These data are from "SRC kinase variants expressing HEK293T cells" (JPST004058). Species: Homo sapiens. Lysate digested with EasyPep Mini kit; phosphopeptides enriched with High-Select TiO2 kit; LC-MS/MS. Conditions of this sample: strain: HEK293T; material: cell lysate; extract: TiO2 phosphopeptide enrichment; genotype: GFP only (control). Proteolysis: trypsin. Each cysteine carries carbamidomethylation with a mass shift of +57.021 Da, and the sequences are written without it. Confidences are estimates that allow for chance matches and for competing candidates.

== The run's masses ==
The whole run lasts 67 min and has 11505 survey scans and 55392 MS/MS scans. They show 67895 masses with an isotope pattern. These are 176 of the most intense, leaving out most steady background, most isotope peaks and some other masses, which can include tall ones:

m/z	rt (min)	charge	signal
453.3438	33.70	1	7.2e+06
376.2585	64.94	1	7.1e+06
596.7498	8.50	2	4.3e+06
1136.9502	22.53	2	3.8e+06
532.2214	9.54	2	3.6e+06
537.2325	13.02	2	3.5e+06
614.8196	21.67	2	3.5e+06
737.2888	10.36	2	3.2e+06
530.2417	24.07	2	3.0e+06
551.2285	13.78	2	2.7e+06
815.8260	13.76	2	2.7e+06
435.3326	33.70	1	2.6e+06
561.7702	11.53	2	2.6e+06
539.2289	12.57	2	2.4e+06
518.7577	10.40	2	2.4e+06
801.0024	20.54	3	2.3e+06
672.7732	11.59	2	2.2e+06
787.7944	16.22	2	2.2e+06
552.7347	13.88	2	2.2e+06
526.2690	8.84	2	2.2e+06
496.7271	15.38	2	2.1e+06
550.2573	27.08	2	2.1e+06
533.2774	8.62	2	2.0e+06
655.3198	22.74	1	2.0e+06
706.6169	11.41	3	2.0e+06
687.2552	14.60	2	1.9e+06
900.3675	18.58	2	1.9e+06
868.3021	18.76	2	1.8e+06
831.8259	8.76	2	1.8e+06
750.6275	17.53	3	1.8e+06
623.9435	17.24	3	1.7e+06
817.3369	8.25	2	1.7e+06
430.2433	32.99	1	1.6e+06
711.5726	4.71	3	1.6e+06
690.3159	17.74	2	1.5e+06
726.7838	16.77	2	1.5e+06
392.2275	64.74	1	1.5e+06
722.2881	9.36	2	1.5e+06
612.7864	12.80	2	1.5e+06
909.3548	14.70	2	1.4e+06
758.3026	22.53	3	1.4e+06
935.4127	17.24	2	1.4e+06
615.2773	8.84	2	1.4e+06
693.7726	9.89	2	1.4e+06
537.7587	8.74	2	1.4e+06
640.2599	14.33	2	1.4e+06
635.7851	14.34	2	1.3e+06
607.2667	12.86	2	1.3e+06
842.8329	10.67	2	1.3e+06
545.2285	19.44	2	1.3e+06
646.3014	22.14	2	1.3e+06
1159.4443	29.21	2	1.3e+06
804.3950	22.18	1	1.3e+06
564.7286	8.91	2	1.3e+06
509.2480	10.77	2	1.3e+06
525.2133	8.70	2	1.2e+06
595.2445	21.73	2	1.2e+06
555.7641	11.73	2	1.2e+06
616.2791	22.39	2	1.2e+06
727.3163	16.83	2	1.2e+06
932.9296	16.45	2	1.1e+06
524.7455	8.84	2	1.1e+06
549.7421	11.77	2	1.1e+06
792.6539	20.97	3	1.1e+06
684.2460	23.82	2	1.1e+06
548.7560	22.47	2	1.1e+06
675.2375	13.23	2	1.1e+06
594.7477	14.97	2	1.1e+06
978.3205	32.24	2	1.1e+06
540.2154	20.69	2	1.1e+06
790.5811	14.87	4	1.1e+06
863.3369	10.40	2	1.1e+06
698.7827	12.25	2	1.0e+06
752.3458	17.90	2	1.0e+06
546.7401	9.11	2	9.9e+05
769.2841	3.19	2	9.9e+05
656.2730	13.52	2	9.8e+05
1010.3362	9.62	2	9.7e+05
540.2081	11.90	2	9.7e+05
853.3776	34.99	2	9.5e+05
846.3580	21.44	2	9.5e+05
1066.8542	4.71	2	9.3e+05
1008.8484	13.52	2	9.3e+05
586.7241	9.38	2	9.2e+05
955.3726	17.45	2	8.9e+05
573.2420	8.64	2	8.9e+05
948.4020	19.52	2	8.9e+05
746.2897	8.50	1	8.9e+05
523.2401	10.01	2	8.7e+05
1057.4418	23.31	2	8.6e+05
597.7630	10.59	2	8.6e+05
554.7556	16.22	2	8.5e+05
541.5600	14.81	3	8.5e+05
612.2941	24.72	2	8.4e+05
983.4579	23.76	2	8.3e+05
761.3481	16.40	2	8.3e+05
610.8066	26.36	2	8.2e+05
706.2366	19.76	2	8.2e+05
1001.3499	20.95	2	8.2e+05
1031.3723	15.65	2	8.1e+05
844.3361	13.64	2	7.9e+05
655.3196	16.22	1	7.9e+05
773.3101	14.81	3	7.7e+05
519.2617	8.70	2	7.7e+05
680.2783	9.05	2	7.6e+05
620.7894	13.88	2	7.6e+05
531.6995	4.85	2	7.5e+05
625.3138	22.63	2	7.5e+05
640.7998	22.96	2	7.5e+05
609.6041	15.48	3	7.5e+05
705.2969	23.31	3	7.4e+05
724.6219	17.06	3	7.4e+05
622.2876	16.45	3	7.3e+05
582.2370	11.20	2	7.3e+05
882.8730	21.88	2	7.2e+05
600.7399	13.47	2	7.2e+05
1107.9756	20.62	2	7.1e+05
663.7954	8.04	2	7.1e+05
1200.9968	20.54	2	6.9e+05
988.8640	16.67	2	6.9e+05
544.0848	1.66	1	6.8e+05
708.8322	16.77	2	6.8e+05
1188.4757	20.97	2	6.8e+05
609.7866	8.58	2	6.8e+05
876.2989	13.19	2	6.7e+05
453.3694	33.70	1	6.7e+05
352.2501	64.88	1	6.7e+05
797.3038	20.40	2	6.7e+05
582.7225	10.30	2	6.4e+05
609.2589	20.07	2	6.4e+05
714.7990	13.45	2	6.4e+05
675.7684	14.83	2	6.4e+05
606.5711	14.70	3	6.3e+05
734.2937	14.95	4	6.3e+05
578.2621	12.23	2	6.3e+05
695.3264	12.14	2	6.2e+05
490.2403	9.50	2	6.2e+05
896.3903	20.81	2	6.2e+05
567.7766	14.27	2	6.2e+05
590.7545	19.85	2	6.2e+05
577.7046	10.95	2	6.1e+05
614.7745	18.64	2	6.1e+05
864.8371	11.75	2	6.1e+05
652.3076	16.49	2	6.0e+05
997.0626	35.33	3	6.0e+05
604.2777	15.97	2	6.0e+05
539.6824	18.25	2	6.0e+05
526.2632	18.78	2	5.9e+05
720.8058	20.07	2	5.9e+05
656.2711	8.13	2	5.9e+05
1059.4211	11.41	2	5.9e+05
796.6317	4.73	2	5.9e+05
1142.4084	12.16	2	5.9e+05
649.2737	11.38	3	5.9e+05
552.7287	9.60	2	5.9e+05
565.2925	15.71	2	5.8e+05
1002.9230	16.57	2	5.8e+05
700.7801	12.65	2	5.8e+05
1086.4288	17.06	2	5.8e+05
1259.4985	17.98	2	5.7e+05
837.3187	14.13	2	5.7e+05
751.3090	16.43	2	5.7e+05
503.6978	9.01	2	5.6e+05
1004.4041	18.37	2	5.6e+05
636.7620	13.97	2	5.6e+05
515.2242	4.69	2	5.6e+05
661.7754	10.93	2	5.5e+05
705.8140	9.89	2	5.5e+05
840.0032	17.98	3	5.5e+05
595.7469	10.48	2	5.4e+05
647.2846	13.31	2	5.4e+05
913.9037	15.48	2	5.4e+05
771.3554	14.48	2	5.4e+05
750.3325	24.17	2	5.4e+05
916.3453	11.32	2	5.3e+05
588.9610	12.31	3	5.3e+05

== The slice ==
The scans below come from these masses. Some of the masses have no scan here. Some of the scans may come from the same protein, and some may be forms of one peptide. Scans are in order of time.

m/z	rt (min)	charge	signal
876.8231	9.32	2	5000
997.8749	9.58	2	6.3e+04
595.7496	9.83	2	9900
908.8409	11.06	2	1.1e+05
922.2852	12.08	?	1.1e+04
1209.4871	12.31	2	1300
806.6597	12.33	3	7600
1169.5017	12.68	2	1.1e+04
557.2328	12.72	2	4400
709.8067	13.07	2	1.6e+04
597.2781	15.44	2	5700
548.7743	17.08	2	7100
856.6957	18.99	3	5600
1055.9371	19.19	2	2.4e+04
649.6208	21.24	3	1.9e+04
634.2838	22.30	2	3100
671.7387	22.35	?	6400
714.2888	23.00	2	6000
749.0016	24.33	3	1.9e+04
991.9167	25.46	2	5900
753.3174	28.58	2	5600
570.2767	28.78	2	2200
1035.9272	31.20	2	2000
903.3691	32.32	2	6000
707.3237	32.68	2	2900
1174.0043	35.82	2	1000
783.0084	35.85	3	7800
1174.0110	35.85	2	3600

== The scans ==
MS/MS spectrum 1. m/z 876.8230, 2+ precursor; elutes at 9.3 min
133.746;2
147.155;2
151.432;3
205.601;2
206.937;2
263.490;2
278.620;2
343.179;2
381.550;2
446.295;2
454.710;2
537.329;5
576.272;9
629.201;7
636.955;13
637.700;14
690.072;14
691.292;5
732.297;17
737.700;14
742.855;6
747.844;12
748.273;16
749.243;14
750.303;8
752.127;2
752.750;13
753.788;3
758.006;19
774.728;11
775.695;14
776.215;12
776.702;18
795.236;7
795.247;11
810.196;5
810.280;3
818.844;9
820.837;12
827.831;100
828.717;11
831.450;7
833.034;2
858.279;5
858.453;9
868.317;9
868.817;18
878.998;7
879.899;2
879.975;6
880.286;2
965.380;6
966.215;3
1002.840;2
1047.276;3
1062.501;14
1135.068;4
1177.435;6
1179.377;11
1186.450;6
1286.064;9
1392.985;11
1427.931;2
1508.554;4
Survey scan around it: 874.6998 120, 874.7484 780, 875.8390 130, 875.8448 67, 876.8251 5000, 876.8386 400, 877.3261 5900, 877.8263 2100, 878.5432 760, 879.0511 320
Interpreted peaks: 576.272 -> y5; 691.292 -> y6; 858.279 -> y7; 1177.435 -> y9; 732.297 -> b7; 637.700 -> b11-NH3^2; 1508.554 -> b14-H3PO4; 795.247 -> b14-NH3^2; 827.831 -> precursor-H3PO4^2; 868.317 -> precursor-NH3^2; 868.817 -> precursor-NH3^2+i
Shortlist:
- GSNDSDRYS[Phospho]DNEEGK, probability 0.45
- GSNDS[Phospho]DRYSDNEEGK, probability 0.10
The site of the modification is ambiguous.

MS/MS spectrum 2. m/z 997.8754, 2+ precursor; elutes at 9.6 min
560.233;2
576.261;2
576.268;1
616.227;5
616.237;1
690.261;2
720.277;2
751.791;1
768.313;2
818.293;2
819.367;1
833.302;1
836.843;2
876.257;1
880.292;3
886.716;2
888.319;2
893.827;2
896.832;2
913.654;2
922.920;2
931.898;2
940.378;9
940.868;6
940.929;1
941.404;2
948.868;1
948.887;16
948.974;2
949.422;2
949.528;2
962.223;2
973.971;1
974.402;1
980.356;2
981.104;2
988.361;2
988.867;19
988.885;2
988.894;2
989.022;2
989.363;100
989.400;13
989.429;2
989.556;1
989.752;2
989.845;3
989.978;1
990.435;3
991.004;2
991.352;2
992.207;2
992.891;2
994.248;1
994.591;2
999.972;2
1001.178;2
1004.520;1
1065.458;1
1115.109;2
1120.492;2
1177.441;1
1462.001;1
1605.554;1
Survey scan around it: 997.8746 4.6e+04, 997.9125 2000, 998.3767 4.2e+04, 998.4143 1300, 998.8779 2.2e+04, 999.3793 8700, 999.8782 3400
Interpreted peaks: 576.261 -> y5; 1177.441 -> y9; 690.261 -> y11^2; 616.237 -> b6; 818.293 -> b8; 974.402 -> b9; 948.887 -> precursor-H3PO4^2; 988.867 -> precursor-H2O^2; 989.363 -> precursor-NH3^2
Shortlist:
- QNGSNDSDRY[Phospho]SDNEEGK, probability 0.55
- QNGSNDSDRYS[Phospho]DNEEGK, probability 0.30
The site of the modification is ambiguous.

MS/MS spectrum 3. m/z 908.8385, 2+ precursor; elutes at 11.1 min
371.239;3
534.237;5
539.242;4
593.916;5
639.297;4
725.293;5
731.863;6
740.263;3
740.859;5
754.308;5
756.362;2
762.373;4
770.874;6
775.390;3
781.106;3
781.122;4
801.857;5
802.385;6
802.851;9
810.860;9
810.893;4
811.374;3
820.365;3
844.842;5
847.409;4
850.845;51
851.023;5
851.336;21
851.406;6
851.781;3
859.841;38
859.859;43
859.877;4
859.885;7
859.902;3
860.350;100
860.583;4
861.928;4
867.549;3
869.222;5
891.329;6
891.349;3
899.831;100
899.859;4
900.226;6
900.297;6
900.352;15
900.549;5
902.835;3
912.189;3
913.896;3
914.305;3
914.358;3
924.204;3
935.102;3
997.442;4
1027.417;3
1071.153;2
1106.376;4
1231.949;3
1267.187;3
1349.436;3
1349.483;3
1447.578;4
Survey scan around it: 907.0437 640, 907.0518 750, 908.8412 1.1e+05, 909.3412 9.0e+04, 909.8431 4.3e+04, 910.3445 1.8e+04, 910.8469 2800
Interpreted peaks: 371.239 -> y3; 639.297 -> y5; 754.308 -> y6; 725.293 -> y11^2; 740.263 -> b6; 859.841 -> precursor-H3PO4^2; 899.831 -> precursor-H2O^2
Shortlist:
- EAS[Phospho]RESS[Phospho]RDTS[Phospho]PVR, probability 0.25
- EAS[Phospho]RES[Phospho]SRDTS[Phospho]PVR, probability 0.25
The site of the modification is ambiguous.

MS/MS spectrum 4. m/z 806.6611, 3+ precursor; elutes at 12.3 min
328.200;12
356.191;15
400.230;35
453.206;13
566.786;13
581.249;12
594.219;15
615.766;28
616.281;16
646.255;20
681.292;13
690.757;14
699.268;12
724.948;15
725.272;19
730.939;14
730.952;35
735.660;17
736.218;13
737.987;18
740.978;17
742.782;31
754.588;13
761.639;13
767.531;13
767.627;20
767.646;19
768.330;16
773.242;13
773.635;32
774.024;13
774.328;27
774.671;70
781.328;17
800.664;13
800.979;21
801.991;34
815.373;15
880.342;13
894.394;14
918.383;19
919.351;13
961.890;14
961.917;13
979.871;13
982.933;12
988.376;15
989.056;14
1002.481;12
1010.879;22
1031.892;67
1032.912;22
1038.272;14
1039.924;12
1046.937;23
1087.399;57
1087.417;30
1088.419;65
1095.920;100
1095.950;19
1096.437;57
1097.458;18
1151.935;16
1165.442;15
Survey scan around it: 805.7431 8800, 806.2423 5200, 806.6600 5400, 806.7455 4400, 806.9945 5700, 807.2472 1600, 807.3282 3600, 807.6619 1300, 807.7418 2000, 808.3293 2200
Interpreted peaks: 400.230 -> y4; 581.249 -> y5; 781.328 -> y7; 918.383 -> y8; 615.766 -> y11^2; 699.268 -> y12^2; 742.782 -> y13^2; 880.342 -> y16^2; 988.376 -> y18^2; 1031.892 -> y19^2; 1095.920 -> y20^2; 730.952 -> y20^3; 773.635 -> y21^3; 356.191 -> b3; 919.351 -> b17^2; 566.786 -> y11-H3PO4^2; 690.757 -> y12-NH3^2; 979.871 -> y18-NH3^2; 1046.937 -> y20-H3PO4^2; 1087.399 -> y20-NH3^2; 328.200 -> a3; 800.664 -> precursor-H2O^3; 800.979 -> precursor-NH3^3
Shortlist:
- VQQSSESSTSS[Phospho]PSQHEAT[Phospho]PGAR, probability 0.85
- VQQSSESSTS[Phospho]SPSQHEAT[Phospho]PGAR, probability 0.10
The site of the modification is ambiguous.

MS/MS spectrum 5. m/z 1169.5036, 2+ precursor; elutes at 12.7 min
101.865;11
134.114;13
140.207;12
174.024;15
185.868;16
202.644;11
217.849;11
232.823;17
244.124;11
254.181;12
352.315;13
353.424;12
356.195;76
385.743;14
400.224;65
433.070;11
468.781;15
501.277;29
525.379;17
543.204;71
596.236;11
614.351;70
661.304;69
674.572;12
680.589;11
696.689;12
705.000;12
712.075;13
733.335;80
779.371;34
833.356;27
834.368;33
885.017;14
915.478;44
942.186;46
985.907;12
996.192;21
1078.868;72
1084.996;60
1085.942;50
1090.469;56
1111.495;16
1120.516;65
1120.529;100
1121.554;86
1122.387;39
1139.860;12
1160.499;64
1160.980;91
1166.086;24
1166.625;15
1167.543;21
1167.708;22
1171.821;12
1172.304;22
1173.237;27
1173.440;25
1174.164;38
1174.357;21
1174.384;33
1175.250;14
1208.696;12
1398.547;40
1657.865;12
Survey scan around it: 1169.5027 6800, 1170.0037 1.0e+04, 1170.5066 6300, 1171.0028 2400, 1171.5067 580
Interpreted peaks: 400.224 -> y4; 501.277 -> y5; 356.195 -> b3; 833.356 -> b8; 1090.469 -> b11-H2O; 1120.516 -> precursor-H3PO4^2; 1160.499 -> precursor-H2O^2; 1160.980 -> precursor-NH3^2
Shortlist:
- VQQSSESSTSSPS[Phospho]QHEATPGAR, probability 0.25
- VQQSSESSTSS[Phospho]PSQHEATPGAR, probability 0.20
- VQQSSESSTS[Phospho]SPSQHEATPGAR, probability 0.05
- VQQSSESSTSSPSQHEAT[Phospho]PGAR, probability 0.05
The site of the modification is ambiguous.

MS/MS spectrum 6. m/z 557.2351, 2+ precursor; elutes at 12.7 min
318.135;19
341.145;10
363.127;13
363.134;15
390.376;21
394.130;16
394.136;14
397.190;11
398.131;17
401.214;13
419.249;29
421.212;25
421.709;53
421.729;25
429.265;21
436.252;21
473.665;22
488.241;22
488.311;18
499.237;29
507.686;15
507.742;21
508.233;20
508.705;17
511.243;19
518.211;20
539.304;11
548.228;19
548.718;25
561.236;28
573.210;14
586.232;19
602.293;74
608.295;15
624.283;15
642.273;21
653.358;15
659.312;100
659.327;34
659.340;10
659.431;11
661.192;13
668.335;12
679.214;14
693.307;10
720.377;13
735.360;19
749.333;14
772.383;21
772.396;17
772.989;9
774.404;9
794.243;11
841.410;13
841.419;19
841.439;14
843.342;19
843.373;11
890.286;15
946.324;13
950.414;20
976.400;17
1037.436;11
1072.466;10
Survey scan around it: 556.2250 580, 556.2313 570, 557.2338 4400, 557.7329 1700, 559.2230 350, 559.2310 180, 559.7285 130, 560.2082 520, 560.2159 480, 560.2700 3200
Interpreted peaks: 401.214 -> y3; 602.293 -> y5; 659.312 -> y6; 772.396 -> y7; 841.419 -> y8-H3PO4; 421.212 -> y8-H3PO4^2; 548.228 -> precursor-H2O^2; 548.718 -> precursor-NH3^2
Shortlist:
- SSS[Phospho]LGNSPER, probability 0.75
- S[Phospho]SSLGNSPER, probability 0.10
- SS[Phospho]SLGNSPER, probability 0.10
The site of the modification is ambiguous.

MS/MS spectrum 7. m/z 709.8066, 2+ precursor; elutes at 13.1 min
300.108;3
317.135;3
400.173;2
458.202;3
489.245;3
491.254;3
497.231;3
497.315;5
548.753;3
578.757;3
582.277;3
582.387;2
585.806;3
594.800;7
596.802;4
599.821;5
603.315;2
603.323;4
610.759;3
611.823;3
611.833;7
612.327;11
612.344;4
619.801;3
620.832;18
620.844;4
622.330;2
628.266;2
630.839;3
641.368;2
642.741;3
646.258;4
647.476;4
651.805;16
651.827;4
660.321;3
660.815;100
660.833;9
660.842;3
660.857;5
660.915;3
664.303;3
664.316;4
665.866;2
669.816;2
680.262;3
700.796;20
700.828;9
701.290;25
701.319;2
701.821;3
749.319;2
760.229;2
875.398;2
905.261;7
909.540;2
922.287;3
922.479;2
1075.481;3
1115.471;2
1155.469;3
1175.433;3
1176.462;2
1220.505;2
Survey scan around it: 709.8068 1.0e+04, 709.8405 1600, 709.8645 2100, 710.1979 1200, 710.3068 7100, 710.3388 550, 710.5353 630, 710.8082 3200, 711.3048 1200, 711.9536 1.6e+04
Interpreted peaks: 497.315 -> y4; 641.368 -> y6; 317.135 -> b2; 922.287 -> b7; 1175.433 -> b9; 300.108 -> b2-NH3; 400.173 -> b3-H3PO4; 905.261 -> b7-NH3; 660.815 -> precursor-H3PO4^2; 700.796 -> precursor-H2O^2; 701.290 -> precursor-NH3^2
Shortlist:
- CRT[Phospho]LS[Phospho]GSPRPK, probability 0.70
- CRT[Phospho]LSGS[Phospho]PRPK, probability 0.20
- CRTLS[Phospho]GS[Phospho]PRPK, probability 0.05
The site of the modification is ambiguous.

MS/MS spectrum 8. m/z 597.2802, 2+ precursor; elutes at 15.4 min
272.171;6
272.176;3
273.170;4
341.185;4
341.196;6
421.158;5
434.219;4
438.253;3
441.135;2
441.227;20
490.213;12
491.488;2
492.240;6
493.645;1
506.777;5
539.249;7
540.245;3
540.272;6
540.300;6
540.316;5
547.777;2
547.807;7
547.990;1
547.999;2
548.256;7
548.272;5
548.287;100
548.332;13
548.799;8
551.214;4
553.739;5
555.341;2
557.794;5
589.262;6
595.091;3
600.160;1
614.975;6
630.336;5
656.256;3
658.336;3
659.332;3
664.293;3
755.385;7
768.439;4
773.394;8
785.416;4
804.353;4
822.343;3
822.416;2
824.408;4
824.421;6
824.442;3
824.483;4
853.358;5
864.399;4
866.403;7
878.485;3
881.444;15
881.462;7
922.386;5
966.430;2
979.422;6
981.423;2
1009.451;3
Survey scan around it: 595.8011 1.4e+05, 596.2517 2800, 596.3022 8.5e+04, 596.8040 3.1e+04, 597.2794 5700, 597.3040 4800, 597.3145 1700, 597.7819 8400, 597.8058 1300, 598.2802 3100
Interpreted peaks: 272.171 -> y2; 853.358 -> y7; 1009.451 -> y8; 341.196 -> b3; 438.253 -> b4; 658.336 -> b6; 755.385 -> b7; 922.386 -> b8; 421.158 -> y3-H2O; 540.245 -> y9-NH3^2; 824.408 -> b8-H3PO4; 630.336 -> a6; 548.287 -> precursor-H3PO4^2
Shortlist:
- PSRPGYPS[Phospho]PR, probability 0.95

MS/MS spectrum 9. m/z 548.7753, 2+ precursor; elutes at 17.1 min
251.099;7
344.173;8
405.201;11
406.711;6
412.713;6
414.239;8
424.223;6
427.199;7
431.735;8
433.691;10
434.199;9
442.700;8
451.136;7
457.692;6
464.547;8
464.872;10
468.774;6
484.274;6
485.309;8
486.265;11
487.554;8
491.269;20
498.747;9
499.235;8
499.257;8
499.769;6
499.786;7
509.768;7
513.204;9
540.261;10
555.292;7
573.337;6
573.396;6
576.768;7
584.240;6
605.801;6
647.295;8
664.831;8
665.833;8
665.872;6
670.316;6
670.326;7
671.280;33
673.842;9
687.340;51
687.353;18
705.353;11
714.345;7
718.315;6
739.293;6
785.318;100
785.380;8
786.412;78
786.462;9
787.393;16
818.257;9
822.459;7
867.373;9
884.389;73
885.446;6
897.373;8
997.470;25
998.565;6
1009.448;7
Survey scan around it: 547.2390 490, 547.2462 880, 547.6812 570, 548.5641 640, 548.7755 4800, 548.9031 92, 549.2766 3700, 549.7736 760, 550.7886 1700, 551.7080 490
Interpreted peaks: 513.204 -> y4; 584.240 -> y5; 671.280 -> y6; 785.318 -> y7; 884.389 -> y8; 442.700 -> y8^2; 997.470 -> y9; 499.235 -> y9^2; 486.265 -> y5-H3PO4; 687.340 -> y7-H3PO4; 344.173 -> y7-H3PO4^2; 786.412 -> y8-H3PO4; 867.373 -> y8-NH3; 433.691 -> y8-H2O^2; 499.786 -> precursor-H3PO4^2; 540.261 -> precursor-NH3^2
Shortlist:
- VLVNSAS[Phospho]AQK, probability 0.98

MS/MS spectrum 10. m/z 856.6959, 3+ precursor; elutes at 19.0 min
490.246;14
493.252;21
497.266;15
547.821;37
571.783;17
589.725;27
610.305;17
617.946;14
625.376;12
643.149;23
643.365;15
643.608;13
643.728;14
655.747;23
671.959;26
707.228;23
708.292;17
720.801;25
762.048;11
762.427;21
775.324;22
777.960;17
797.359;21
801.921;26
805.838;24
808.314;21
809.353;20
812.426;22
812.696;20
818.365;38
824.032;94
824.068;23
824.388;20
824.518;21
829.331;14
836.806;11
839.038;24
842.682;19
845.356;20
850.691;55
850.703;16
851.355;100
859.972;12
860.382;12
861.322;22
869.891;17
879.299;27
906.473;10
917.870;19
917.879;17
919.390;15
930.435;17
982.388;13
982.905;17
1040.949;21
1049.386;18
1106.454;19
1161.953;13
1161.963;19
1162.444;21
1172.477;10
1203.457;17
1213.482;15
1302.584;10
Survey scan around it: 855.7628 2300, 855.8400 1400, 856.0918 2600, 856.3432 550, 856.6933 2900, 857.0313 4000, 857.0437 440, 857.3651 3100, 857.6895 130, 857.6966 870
Interpreted peaks: 490.246 -> y4; 497.266 -> b5; 625.376 -> b6; 861.322 -> b15^2; 917.879 -> b16^2; 982.388 -> b17^2; 1161.953 -> b20^2; 930.435 -> y8-H3PO4; 824.032 -> precursor-H3PO4^3; 850.691 -> precursor-H2O^3
Shortlist:
- KPDGVKESTESS[Phospho]NTT[Phospho]IEDEDVK, probability 0.25
- KPDGVKESTES[Phospho]SNTT[Phospho]IEDEDVK, probability 0.15
- KPDGVKESTESSNT[Phospho]T[Phospho]IEDEDVK, probability 0.10
- KPDGVKES[Phospho]TESSNTT[Phospho]IEDEDVK, probability 0.05
The site of the modification is ambiguous.

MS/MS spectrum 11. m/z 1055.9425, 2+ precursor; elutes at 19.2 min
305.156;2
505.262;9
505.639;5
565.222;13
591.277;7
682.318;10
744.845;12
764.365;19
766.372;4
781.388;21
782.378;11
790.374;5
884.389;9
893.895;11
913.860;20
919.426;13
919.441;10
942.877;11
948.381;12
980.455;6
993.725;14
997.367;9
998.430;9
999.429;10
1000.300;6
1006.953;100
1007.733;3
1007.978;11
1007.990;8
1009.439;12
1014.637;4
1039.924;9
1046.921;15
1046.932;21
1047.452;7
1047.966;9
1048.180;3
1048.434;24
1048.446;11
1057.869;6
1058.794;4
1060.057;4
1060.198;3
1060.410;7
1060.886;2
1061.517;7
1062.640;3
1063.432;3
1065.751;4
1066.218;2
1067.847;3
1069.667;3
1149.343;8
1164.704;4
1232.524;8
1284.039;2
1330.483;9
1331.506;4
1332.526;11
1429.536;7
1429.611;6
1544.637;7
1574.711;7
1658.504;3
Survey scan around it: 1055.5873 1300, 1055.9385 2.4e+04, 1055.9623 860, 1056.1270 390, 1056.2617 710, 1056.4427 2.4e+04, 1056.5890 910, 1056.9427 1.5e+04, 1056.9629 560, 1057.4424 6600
Interpreted peaks: 591.277 -> y5; 790.374 -> y7; 919.426 -> y8; 1330.483 -> y11; 1429.536 -> y12; 913.860 -> y16^2; 682.318 -> b7; 781.388 -> b8; 948.381 -> b9; 1232.524 -> y11-H3PO4; 764.365 -> b8-NH3; 1060.410 -> b10-NH3; 1006.953 -> precursor-H3PO4^2; 1046.932 -> precursor-H2O^2
Shortlist:
- LNGPGENVS[Phospho]EDEAQSSNQR, probability 0.90

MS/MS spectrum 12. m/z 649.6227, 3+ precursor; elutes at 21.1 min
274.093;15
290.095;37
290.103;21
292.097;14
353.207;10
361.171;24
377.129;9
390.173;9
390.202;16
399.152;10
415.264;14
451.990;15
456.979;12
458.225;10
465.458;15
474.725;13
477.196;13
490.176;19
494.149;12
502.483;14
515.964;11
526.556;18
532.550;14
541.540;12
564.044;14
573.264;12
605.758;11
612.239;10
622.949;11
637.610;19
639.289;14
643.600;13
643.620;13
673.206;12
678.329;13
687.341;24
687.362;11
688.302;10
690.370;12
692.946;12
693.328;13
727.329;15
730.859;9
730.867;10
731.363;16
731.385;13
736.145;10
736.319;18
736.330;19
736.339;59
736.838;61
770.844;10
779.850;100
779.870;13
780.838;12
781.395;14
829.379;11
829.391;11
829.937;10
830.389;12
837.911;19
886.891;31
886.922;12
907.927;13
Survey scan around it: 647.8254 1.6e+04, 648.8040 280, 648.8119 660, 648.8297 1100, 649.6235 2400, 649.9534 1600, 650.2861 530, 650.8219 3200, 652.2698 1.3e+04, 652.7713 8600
Interpreted peaks: 612.239 -> y6; 639.289 -> y12^2; 736.330 -> y14^2; 779.850 -> y15^2; 829.379 -> y16^2; 886.891 -> y17^2; 290.095 -> b3; 687.341 -> y14-H3PO4^2; 727.329 -> y14-H2O^2; 730.859 -> y15-H3PO4^2; 770.844 -> y15-H2O^2; 837.911 -> y17-H3PO4^2; 688.302 -> b14-NH3^2; 643.620 -> precursor-H2O^3; 731.363 -> y15-H3PO4^2+i
Shortlist:
- SSDVSPPLGQHETGGS[Phospho]PSK, probability 0.70
- SSDVSPPLGQHETGGSPS[Phospho]K, probability 0.15
The site of the modification is ambiguous.

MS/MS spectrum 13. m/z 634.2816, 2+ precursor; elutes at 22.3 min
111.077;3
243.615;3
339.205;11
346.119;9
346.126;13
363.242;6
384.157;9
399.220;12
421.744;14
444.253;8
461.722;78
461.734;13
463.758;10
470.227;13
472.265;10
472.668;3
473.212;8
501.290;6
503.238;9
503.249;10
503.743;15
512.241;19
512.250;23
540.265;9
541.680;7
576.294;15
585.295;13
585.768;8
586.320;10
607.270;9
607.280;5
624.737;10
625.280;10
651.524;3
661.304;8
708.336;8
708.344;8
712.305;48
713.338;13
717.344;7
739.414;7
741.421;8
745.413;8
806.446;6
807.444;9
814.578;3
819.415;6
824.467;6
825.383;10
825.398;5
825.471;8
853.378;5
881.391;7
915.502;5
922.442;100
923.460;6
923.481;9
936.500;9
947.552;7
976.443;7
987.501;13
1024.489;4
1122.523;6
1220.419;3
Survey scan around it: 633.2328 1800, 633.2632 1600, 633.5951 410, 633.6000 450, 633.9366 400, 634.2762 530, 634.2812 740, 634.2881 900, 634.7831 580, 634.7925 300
Interpreted peaks: 444.253 -> y4; 625.280 -> y5; 712.305 -> y6; 825.383 -> y7; 922.442 -> y8; 461.722 -> y8^2; 512.250 -> y9^2; 346.126 -> b3; 607.270 -> y5-H2O; 824.467 -> y8-H3PO4; 503.238 -> y9-H2O^2; 503.743 -> y9-NH3^2; 585.295 -> precursor-H3PO4^2
Shortlist:
- DETPLST[Phospho]PTAR, probability 0.80
- DETPLS[Phospho]TPTAR, probability 0.20
The site of the modification is ambiguous.

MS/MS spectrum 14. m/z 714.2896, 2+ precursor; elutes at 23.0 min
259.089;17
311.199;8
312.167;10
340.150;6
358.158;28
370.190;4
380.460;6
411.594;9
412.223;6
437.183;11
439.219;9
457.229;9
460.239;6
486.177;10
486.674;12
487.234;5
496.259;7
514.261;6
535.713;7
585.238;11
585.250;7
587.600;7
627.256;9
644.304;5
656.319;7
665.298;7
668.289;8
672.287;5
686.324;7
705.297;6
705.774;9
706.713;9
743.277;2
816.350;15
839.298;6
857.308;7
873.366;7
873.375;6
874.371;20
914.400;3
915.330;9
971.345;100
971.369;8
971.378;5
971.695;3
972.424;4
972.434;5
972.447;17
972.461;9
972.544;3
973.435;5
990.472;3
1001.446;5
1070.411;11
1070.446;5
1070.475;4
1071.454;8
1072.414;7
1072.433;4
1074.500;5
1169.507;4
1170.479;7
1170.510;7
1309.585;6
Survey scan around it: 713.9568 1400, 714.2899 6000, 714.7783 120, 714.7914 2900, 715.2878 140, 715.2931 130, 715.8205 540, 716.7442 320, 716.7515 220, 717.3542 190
Interpreted peaks: 627.256 -> y5; 857.308 -> y7; 971.345 -> y9; 486.177 -> y9^2; 1070.411 -> y10; 535.713 -> y10^2; 585.250 -> y11^2; 259.089 -> b2; 358.158 -> b3; 457.229 -> b4; 514.261 -> b5; 644.304 -> y6-H3PO4; 839.298 -> y7-H2O; 816.350 -> y8-H3PO4; 873.366 -> y9-H3PO4; 437.183 -> y9-H3PO4^2; 972.434 -> y10-H3PO4; 340.150 -> b3-H2O; 439.219 -> b4-H2O; 668.289 -> b7-H2O; 665.298 -> precursor-H3PO4^2; 705.297 -> precursor-H2O^2; 705.774 -> precursor-NH3^2
Shortlist:
- EEVVGGDDS[Phospho]DGLR, probability 0.99

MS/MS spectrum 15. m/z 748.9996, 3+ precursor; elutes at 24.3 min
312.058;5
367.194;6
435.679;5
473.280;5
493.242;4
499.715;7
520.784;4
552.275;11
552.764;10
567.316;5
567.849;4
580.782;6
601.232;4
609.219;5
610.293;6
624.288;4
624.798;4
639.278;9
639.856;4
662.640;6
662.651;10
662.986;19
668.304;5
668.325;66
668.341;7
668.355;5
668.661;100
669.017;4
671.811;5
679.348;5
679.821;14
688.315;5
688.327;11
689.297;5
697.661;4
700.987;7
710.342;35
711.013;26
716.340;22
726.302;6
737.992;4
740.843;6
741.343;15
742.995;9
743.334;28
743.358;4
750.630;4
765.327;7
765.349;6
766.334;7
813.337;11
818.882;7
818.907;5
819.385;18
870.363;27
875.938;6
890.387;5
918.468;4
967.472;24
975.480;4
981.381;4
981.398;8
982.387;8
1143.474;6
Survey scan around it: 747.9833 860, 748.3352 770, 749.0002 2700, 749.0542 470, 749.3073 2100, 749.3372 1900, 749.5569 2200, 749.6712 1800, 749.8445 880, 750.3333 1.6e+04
Interpreted peaks: 639.278 -> y5; 726.302 -> y6; 813.337 -> y7; 870.363 -> y8; 435.679 -> y8^2; 499.715 -> y9^2; 740.843 -> y14^2; 818.882 -> y15^2; 967.472 -> y18^2; 700.987 -> y19^3; 312.058 -> b3; 609.219 -> b6; 765.327 -> b7; 975.480 -> b9; 552.275 -> b10^2; 580.782 -> b11^2; 624.288 -> b12^2; 688.327 -> b13^2; 981.398 -> y9-NH3; 918.468 -> y18-H3PO4^2; 679.821 -> b13-NH3^2; 716.340 -> precursor-H3PO4^3; 742.995 -> precursor-H2O^3; 743.334 -> precursor-NH3^3
Shortlist:
- GSS[Phospho]PSIRPIQGSQGSSS[Phospho]PVEK, probability 0.75
- GS[Phospho]SPSIRPIQGSQGSSS[Phospho]PVEK, probability 0.15
- GSS[Phospho]PSIRPIQGSQGSS[Phospho]SPVEK, probability 0.05
The site of the modification is ambiguous.

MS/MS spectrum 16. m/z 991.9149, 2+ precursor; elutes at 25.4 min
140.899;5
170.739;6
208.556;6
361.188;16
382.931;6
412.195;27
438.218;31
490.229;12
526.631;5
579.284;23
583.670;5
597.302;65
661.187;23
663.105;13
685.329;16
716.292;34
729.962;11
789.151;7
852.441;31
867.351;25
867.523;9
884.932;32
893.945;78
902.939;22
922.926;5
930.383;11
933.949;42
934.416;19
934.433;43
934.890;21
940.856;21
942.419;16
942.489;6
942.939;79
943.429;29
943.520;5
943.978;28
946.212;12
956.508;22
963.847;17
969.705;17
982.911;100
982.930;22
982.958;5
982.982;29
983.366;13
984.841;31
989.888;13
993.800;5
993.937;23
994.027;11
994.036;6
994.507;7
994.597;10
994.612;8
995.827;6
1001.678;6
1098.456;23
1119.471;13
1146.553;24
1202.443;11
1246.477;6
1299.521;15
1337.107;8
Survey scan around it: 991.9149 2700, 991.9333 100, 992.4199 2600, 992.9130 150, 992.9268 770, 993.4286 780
Interpreted peaks: 361.188 -> y3; 490.229 -> y4; 597.302 -> b5; 579.284 -> b5-H2O; 930.383 -> b8-H3PO4; 1098.456 -> b10-H3PO4; 867.351 -> b15-H2O^2; 942.939 -> precursor-H3PO4^2; 982.911 -> precursor-H2O^2
Shortlist:
- ERVPDS[Phospho]PS[Phospho]PAPSLEEGR, probability 0.65
- ERVPDS[Phospho]PSPAPS[Phospho]LEEGR, probability 0.10
- ERVPDSPS[Phospho]PAPS[Phospho]LEEGR, probability 0.10
The site of the modification is ambiguous.

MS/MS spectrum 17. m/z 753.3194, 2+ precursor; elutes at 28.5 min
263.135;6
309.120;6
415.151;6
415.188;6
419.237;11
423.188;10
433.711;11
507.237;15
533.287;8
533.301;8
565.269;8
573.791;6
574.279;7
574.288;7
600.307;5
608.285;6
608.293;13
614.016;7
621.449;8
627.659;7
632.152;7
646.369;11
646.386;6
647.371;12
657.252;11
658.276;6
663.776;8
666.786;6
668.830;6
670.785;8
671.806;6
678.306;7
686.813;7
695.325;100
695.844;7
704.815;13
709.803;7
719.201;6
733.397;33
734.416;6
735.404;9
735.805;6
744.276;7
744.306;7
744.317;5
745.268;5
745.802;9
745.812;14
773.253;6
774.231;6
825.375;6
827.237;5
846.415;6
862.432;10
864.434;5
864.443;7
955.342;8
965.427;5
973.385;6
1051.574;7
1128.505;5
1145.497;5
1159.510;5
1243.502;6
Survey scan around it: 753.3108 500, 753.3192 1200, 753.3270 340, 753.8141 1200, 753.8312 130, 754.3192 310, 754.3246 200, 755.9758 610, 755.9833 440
Interpreted peaks: 263.135 -> y2; 419.237 -> y3; 533.287 -> y4; 646.369 -> y5; 733.397 -> y6; 862.432 -> y7; 709.803 -> y12^2; 1243.502 -> b11; 670.785 -> b12^2; 573.791 -> y10-H3PO4^2; 955.342 -> b9-H2O; 1145.497 -> b11-H3PO4; 744.317 -> precursor-H2O^2; 574.288 -> y10-H3PO4^2+i
Shortlist:
- SSSS[Phospho]SQESLNRPF, probability 0.35
- SSSSS[Phospho]QESLNRPF, probability 0.35
- SSS[Phospho]SSQESLNRPF, probability 0.15
- SS[Phospho]SSSQESLNRPF, probability 0.10
The site of the modification is ambiguous.

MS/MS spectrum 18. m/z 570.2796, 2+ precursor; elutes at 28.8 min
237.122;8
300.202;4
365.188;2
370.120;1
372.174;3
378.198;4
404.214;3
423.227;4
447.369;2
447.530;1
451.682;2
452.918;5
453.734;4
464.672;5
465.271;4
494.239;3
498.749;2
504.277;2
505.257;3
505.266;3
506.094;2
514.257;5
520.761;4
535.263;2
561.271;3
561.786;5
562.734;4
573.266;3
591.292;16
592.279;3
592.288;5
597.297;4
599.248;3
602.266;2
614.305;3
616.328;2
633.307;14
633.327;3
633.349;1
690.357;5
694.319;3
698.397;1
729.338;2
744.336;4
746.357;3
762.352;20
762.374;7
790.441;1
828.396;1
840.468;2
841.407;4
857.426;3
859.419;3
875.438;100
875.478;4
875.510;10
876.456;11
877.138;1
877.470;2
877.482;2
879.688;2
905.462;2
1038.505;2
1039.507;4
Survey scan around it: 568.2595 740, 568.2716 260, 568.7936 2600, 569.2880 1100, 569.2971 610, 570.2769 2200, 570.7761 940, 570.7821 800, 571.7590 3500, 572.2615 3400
Interpreted peaks: 633.307 -> y5; 762.352 -> y6; 875.438 -> y7; 1038.505 -> y8; 378.198 -> b3; 744.336 -> y6-H2O; 857.426 -> y7-H2O; 237.122 -> a2; 561.271 -> precursor-H2O^2; 372.174 -> int. LEE
Shortlist:
- TYLEEELDK, probability 0.98

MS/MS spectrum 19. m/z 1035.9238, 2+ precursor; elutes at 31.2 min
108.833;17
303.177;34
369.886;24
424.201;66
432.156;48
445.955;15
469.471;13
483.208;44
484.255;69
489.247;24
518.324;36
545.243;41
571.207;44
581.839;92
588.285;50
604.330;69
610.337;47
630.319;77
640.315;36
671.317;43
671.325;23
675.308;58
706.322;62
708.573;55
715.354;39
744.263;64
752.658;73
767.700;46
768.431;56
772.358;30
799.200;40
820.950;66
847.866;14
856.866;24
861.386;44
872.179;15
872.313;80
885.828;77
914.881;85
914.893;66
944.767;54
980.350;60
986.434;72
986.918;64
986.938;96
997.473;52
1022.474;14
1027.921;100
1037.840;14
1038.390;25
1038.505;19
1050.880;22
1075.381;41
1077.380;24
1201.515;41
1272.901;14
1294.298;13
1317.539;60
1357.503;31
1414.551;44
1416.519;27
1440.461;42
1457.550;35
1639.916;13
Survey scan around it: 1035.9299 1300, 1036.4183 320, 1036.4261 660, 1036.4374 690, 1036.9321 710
Interpreted peaks: 303.177 -> y2; 489.247 -> y4; 872.313 -> y7; 432.156 -> b5; 545.243 -> b6; 715.354 -> b8; 772.358 -> b9; 997.473 -> b11; 1201.515 -> y11-H3PO4; 640.315 -> b7-H2O; 986.938 -> precursor-H3PO4^2
Shortlist:
- GADGMILGGPQSDSDT[Phospho]DAQR, probability 0.55
- GADGMILGGPQSDS[Phospho]DTDAQR, probability 0.30
The site of the modification is ambiguous.

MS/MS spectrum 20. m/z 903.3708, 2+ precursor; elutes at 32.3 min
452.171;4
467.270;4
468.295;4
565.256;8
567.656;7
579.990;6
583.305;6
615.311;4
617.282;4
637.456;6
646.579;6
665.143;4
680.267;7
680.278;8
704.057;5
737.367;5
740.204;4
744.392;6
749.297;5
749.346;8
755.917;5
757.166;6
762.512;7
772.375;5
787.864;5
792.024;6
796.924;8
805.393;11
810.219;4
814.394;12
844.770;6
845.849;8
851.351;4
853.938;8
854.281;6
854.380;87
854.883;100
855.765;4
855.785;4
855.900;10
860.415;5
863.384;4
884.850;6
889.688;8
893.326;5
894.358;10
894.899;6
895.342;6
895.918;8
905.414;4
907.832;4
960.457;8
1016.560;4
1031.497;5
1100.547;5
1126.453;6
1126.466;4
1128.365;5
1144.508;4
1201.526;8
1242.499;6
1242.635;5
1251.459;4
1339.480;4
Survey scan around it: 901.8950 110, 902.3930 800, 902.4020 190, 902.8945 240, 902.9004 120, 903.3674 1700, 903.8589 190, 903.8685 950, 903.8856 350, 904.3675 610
Interpreted peaks: 851.351 -> y6; 1126.453 -> y9; 452.171 -> b3; 565.256 -> b4; 680.278 -> b5; 467.270 -> b4-H3PO4; 749.297 -> b6-H2O; 1339.480 -> b11-NH3; 854.380 -> precursor-H3PO4^2; 894.358 -> precursor-H2O^2; 854.883 -> precursor-H3PO4^2+i
Shortlist:
- RNT[Phospho]IDSTSSFS[Phospho]QFR, probability 0.35
- RNT[Phospho]IDS[Phospho]TSSFSQFR, probability 0.25
- RNT[Phospho]IDSTSS[Phospho]FSQFR, probability 0.20
- RNT[Phospho]IDSTS[Phospho]SFSQFR, probability 0.10
The site of the modification is ambiguous.

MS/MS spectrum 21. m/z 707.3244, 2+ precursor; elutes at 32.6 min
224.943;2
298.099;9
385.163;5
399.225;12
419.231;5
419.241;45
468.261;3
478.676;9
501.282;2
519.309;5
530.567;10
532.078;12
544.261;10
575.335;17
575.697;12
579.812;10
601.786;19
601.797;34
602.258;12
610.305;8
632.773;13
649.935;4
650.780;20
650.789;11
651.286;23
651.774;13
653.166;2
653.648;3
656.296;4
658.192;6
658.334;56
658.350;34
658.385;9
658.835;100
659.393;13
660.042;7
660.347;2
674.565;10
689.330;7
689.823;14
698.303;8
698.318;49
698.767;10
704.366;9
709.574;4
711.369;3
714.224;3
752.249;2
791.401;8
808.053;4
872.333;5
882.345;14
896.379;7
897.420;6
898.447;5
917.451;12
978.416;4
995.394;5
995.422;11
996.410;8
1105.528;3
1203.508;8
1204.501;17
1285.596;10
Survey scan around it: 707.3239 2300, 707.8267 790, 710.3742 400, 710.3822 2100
Interpreted peaks: 419.241 -> y3; 575.335 -> y5; 704.366 -> y6; 791.401 -> y7; 1203.508 -> y11; 602.258 -> y11^2; 650.780 -> y12^2; 399.225 -> b4; 995.394 -> b10; 501.282 -> y4-NH3; 917.451 -> y9-H3PO4; 1105.528 -> y11-H3PO4; 601.797 -> y12-H3PO4^2; 897.420 -> b10-H3PO4; 658.334 -> precursor-H3PO4^2; 698.318 -> precursor-H2O^2; 651.286 -> y12^2+i
Shortlist:
- LPSTS[Phospho]GSEGVPFR, probability 0.95

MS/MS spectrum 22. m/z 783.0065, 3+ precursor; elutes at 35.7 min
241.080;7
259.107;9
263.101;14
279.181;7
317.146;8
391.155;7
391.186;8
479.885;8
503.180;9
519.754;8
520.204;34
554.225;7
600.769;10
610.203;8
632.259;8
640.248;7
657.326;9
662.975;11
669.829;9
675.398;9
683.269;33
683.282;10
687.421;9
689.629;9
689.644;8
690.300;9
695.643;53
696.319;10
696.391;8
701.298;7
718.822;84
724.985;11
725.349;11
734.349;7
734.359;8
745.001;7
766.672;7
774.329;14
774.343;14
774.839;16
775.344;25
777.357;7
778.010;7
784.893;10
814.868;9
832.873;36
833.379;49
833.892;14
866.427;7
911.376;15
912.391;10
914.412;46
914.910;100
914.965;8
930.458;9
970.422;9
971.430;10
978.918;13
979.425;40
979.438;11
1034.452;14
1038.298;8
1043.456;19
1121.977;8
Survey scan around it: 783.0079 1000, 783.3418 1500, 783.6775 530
Interpreted peaks: 519.754 -> y8^2; 718.822 -> y12^2; 832.873 -> y14^2; 914.412 -> y15^2; 978.918 -> y16^2; 695.643 -> y17^3; 263.101 -> b2; 391.155 -> b3; 520.204 -> b4; 683.269 -> b5; 911.376 -> b7; 696.391 -> y6-H3PO4; 669.829 -> y12-H3PO4^2; 734.349 -> y13-H3PO4^2; 774.329 -> y13-H2O^2; 774.839 -> y13-NH3^2; 970.422 -> y16-NH3^2; 1034.452 -> y17-NH3^2; 503.180 -> b4-NH3; 775.344 -> y13-NH3^2+i; 833.379 -> y14^2+i; 914.910 -> y15^2+i
Shortlist:
- DFQEYVEPGEDFPAS[Phospho]PQRR, probability 0.90

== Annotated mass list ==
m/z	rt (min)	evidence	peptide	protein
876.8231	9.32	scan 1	GSNDSDRYS[Phospho]DNEEGK (only a guess)	TMPO, if the peptide is right
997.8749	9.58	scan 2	QNGSNDSDRY[Phospho]SDNEEGK (site uncertain)	TMPO
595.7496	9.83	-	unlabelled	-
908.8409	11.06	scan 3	EAS[Phospho]RESS[Phospho]RDTS[Phospho]PVR (only a guess)	CLASP2, if the peptide is right
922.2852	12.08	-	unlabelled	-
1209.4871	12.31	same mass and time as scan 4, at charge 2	VQQSSESSTSS[Phospho]PSQHEAT[Phospho]PGAR (site uncertain)	ZC3H11A (or a close relative)
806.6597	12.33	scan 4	VQQSSESSTSS[Phospho]PSQHEAT[Phospho]PGAR (site uncertain)	ZC3H11A (or a close relative)
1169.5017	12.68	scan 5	VQQSSESSTSSPS[Phospho]QHEATPGAR (only a guess)	ZC3H11A (or a close relative), if the peptide is right
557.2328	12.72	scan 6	SSS[Phospho]LGNSPER (site uncertain)	ATAT1
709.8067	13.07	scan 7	CRT[Phospho]LS[Phospho]GSPRPK (site uncertain)	CABLES1
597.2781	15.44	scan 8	PSRPGYPS[Phospho]PR	PTK2
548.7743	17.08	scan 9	VLVNSAS[Phospho]AQK	CLASP2
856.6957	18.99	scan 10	KPDGVKESTESS[Phospho]NTT[Phospho]IEDEDVK (only a guess)	CAMK2D, if the peptide is right
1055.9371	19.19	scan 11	LNGPGENVS[Phospho]EDEAQSSNQR	LARP1B
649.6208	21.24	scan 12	SSDVSPPLGQHETGGS[Phospho]PSK (site uncertain)	NEK1
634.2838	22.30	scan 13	DETPLST[Phospho]PTAR (site uncertain)	DACH1
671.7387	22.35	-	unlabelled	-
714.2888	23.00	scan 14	EEVVGGDDS[Phospho]DGLR	YY1
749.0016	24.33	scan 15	GSS[Phospho]PSIRPIQGSQGSSS[Phospho]PVEK (site uncertain)	BAP1
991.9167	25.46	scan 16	ERVPDS[Phospho]PS[Phospho]PAPSLEEGR (site uncertain)	DACH1
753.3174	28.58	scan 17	SSSS[Phospho]SQESLNRPF (site uncertain)	CLASP2
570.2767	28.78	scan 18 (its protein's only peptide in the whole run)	TYLEEELDK	KYNU (rests on one peptide)
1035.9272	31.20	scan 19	GADGMILGGPQSDSDT[Phospho]DAQR (site uncertain)	AFG2A
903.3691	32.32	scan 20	RNT[Phospho]IDSTSSFS[Phospho]QFR (site uncertain)	CABLES1
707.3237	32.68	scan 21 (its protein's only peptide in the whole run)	LPSTS[Phospho]GSEGVPFR	EPHA2 (rests on one peptide)
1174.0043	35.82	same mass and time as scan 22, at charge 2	DFQEYVEPGEDFPAS[Phospho]PQRR	DYNC1LI1
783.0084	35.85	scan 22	DFQEYVEPGEDFPAS[Phospho]PQRR	DYNC1LI1
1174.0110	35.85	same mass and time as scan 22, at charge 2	DFQEYVEPGEDFPAS[Phospho]PQRR	DYNC1LI1

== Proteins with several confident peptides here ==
- Scans 7 and 20: 2 peptides of CDK5 and ABL1 enzyme substrate 1 (CABLES1, Q8TDN4). These scans cover residues 307-317 and 413-426 of its 633 residues.
- Scans 9 and 17: 2 peptides of CLIP-associating protein 2 (CLASP2, O75122). These scans cover residues 323-335 and 483-492 of its 1294 residues. Scan 3 may belong here too.
- Scans 13 and 16: 2 peptides of Dachshund homolog 1 (DACH1, Q9UI36). These scans cover residues 486-502 and 576-586 of its 758 residues.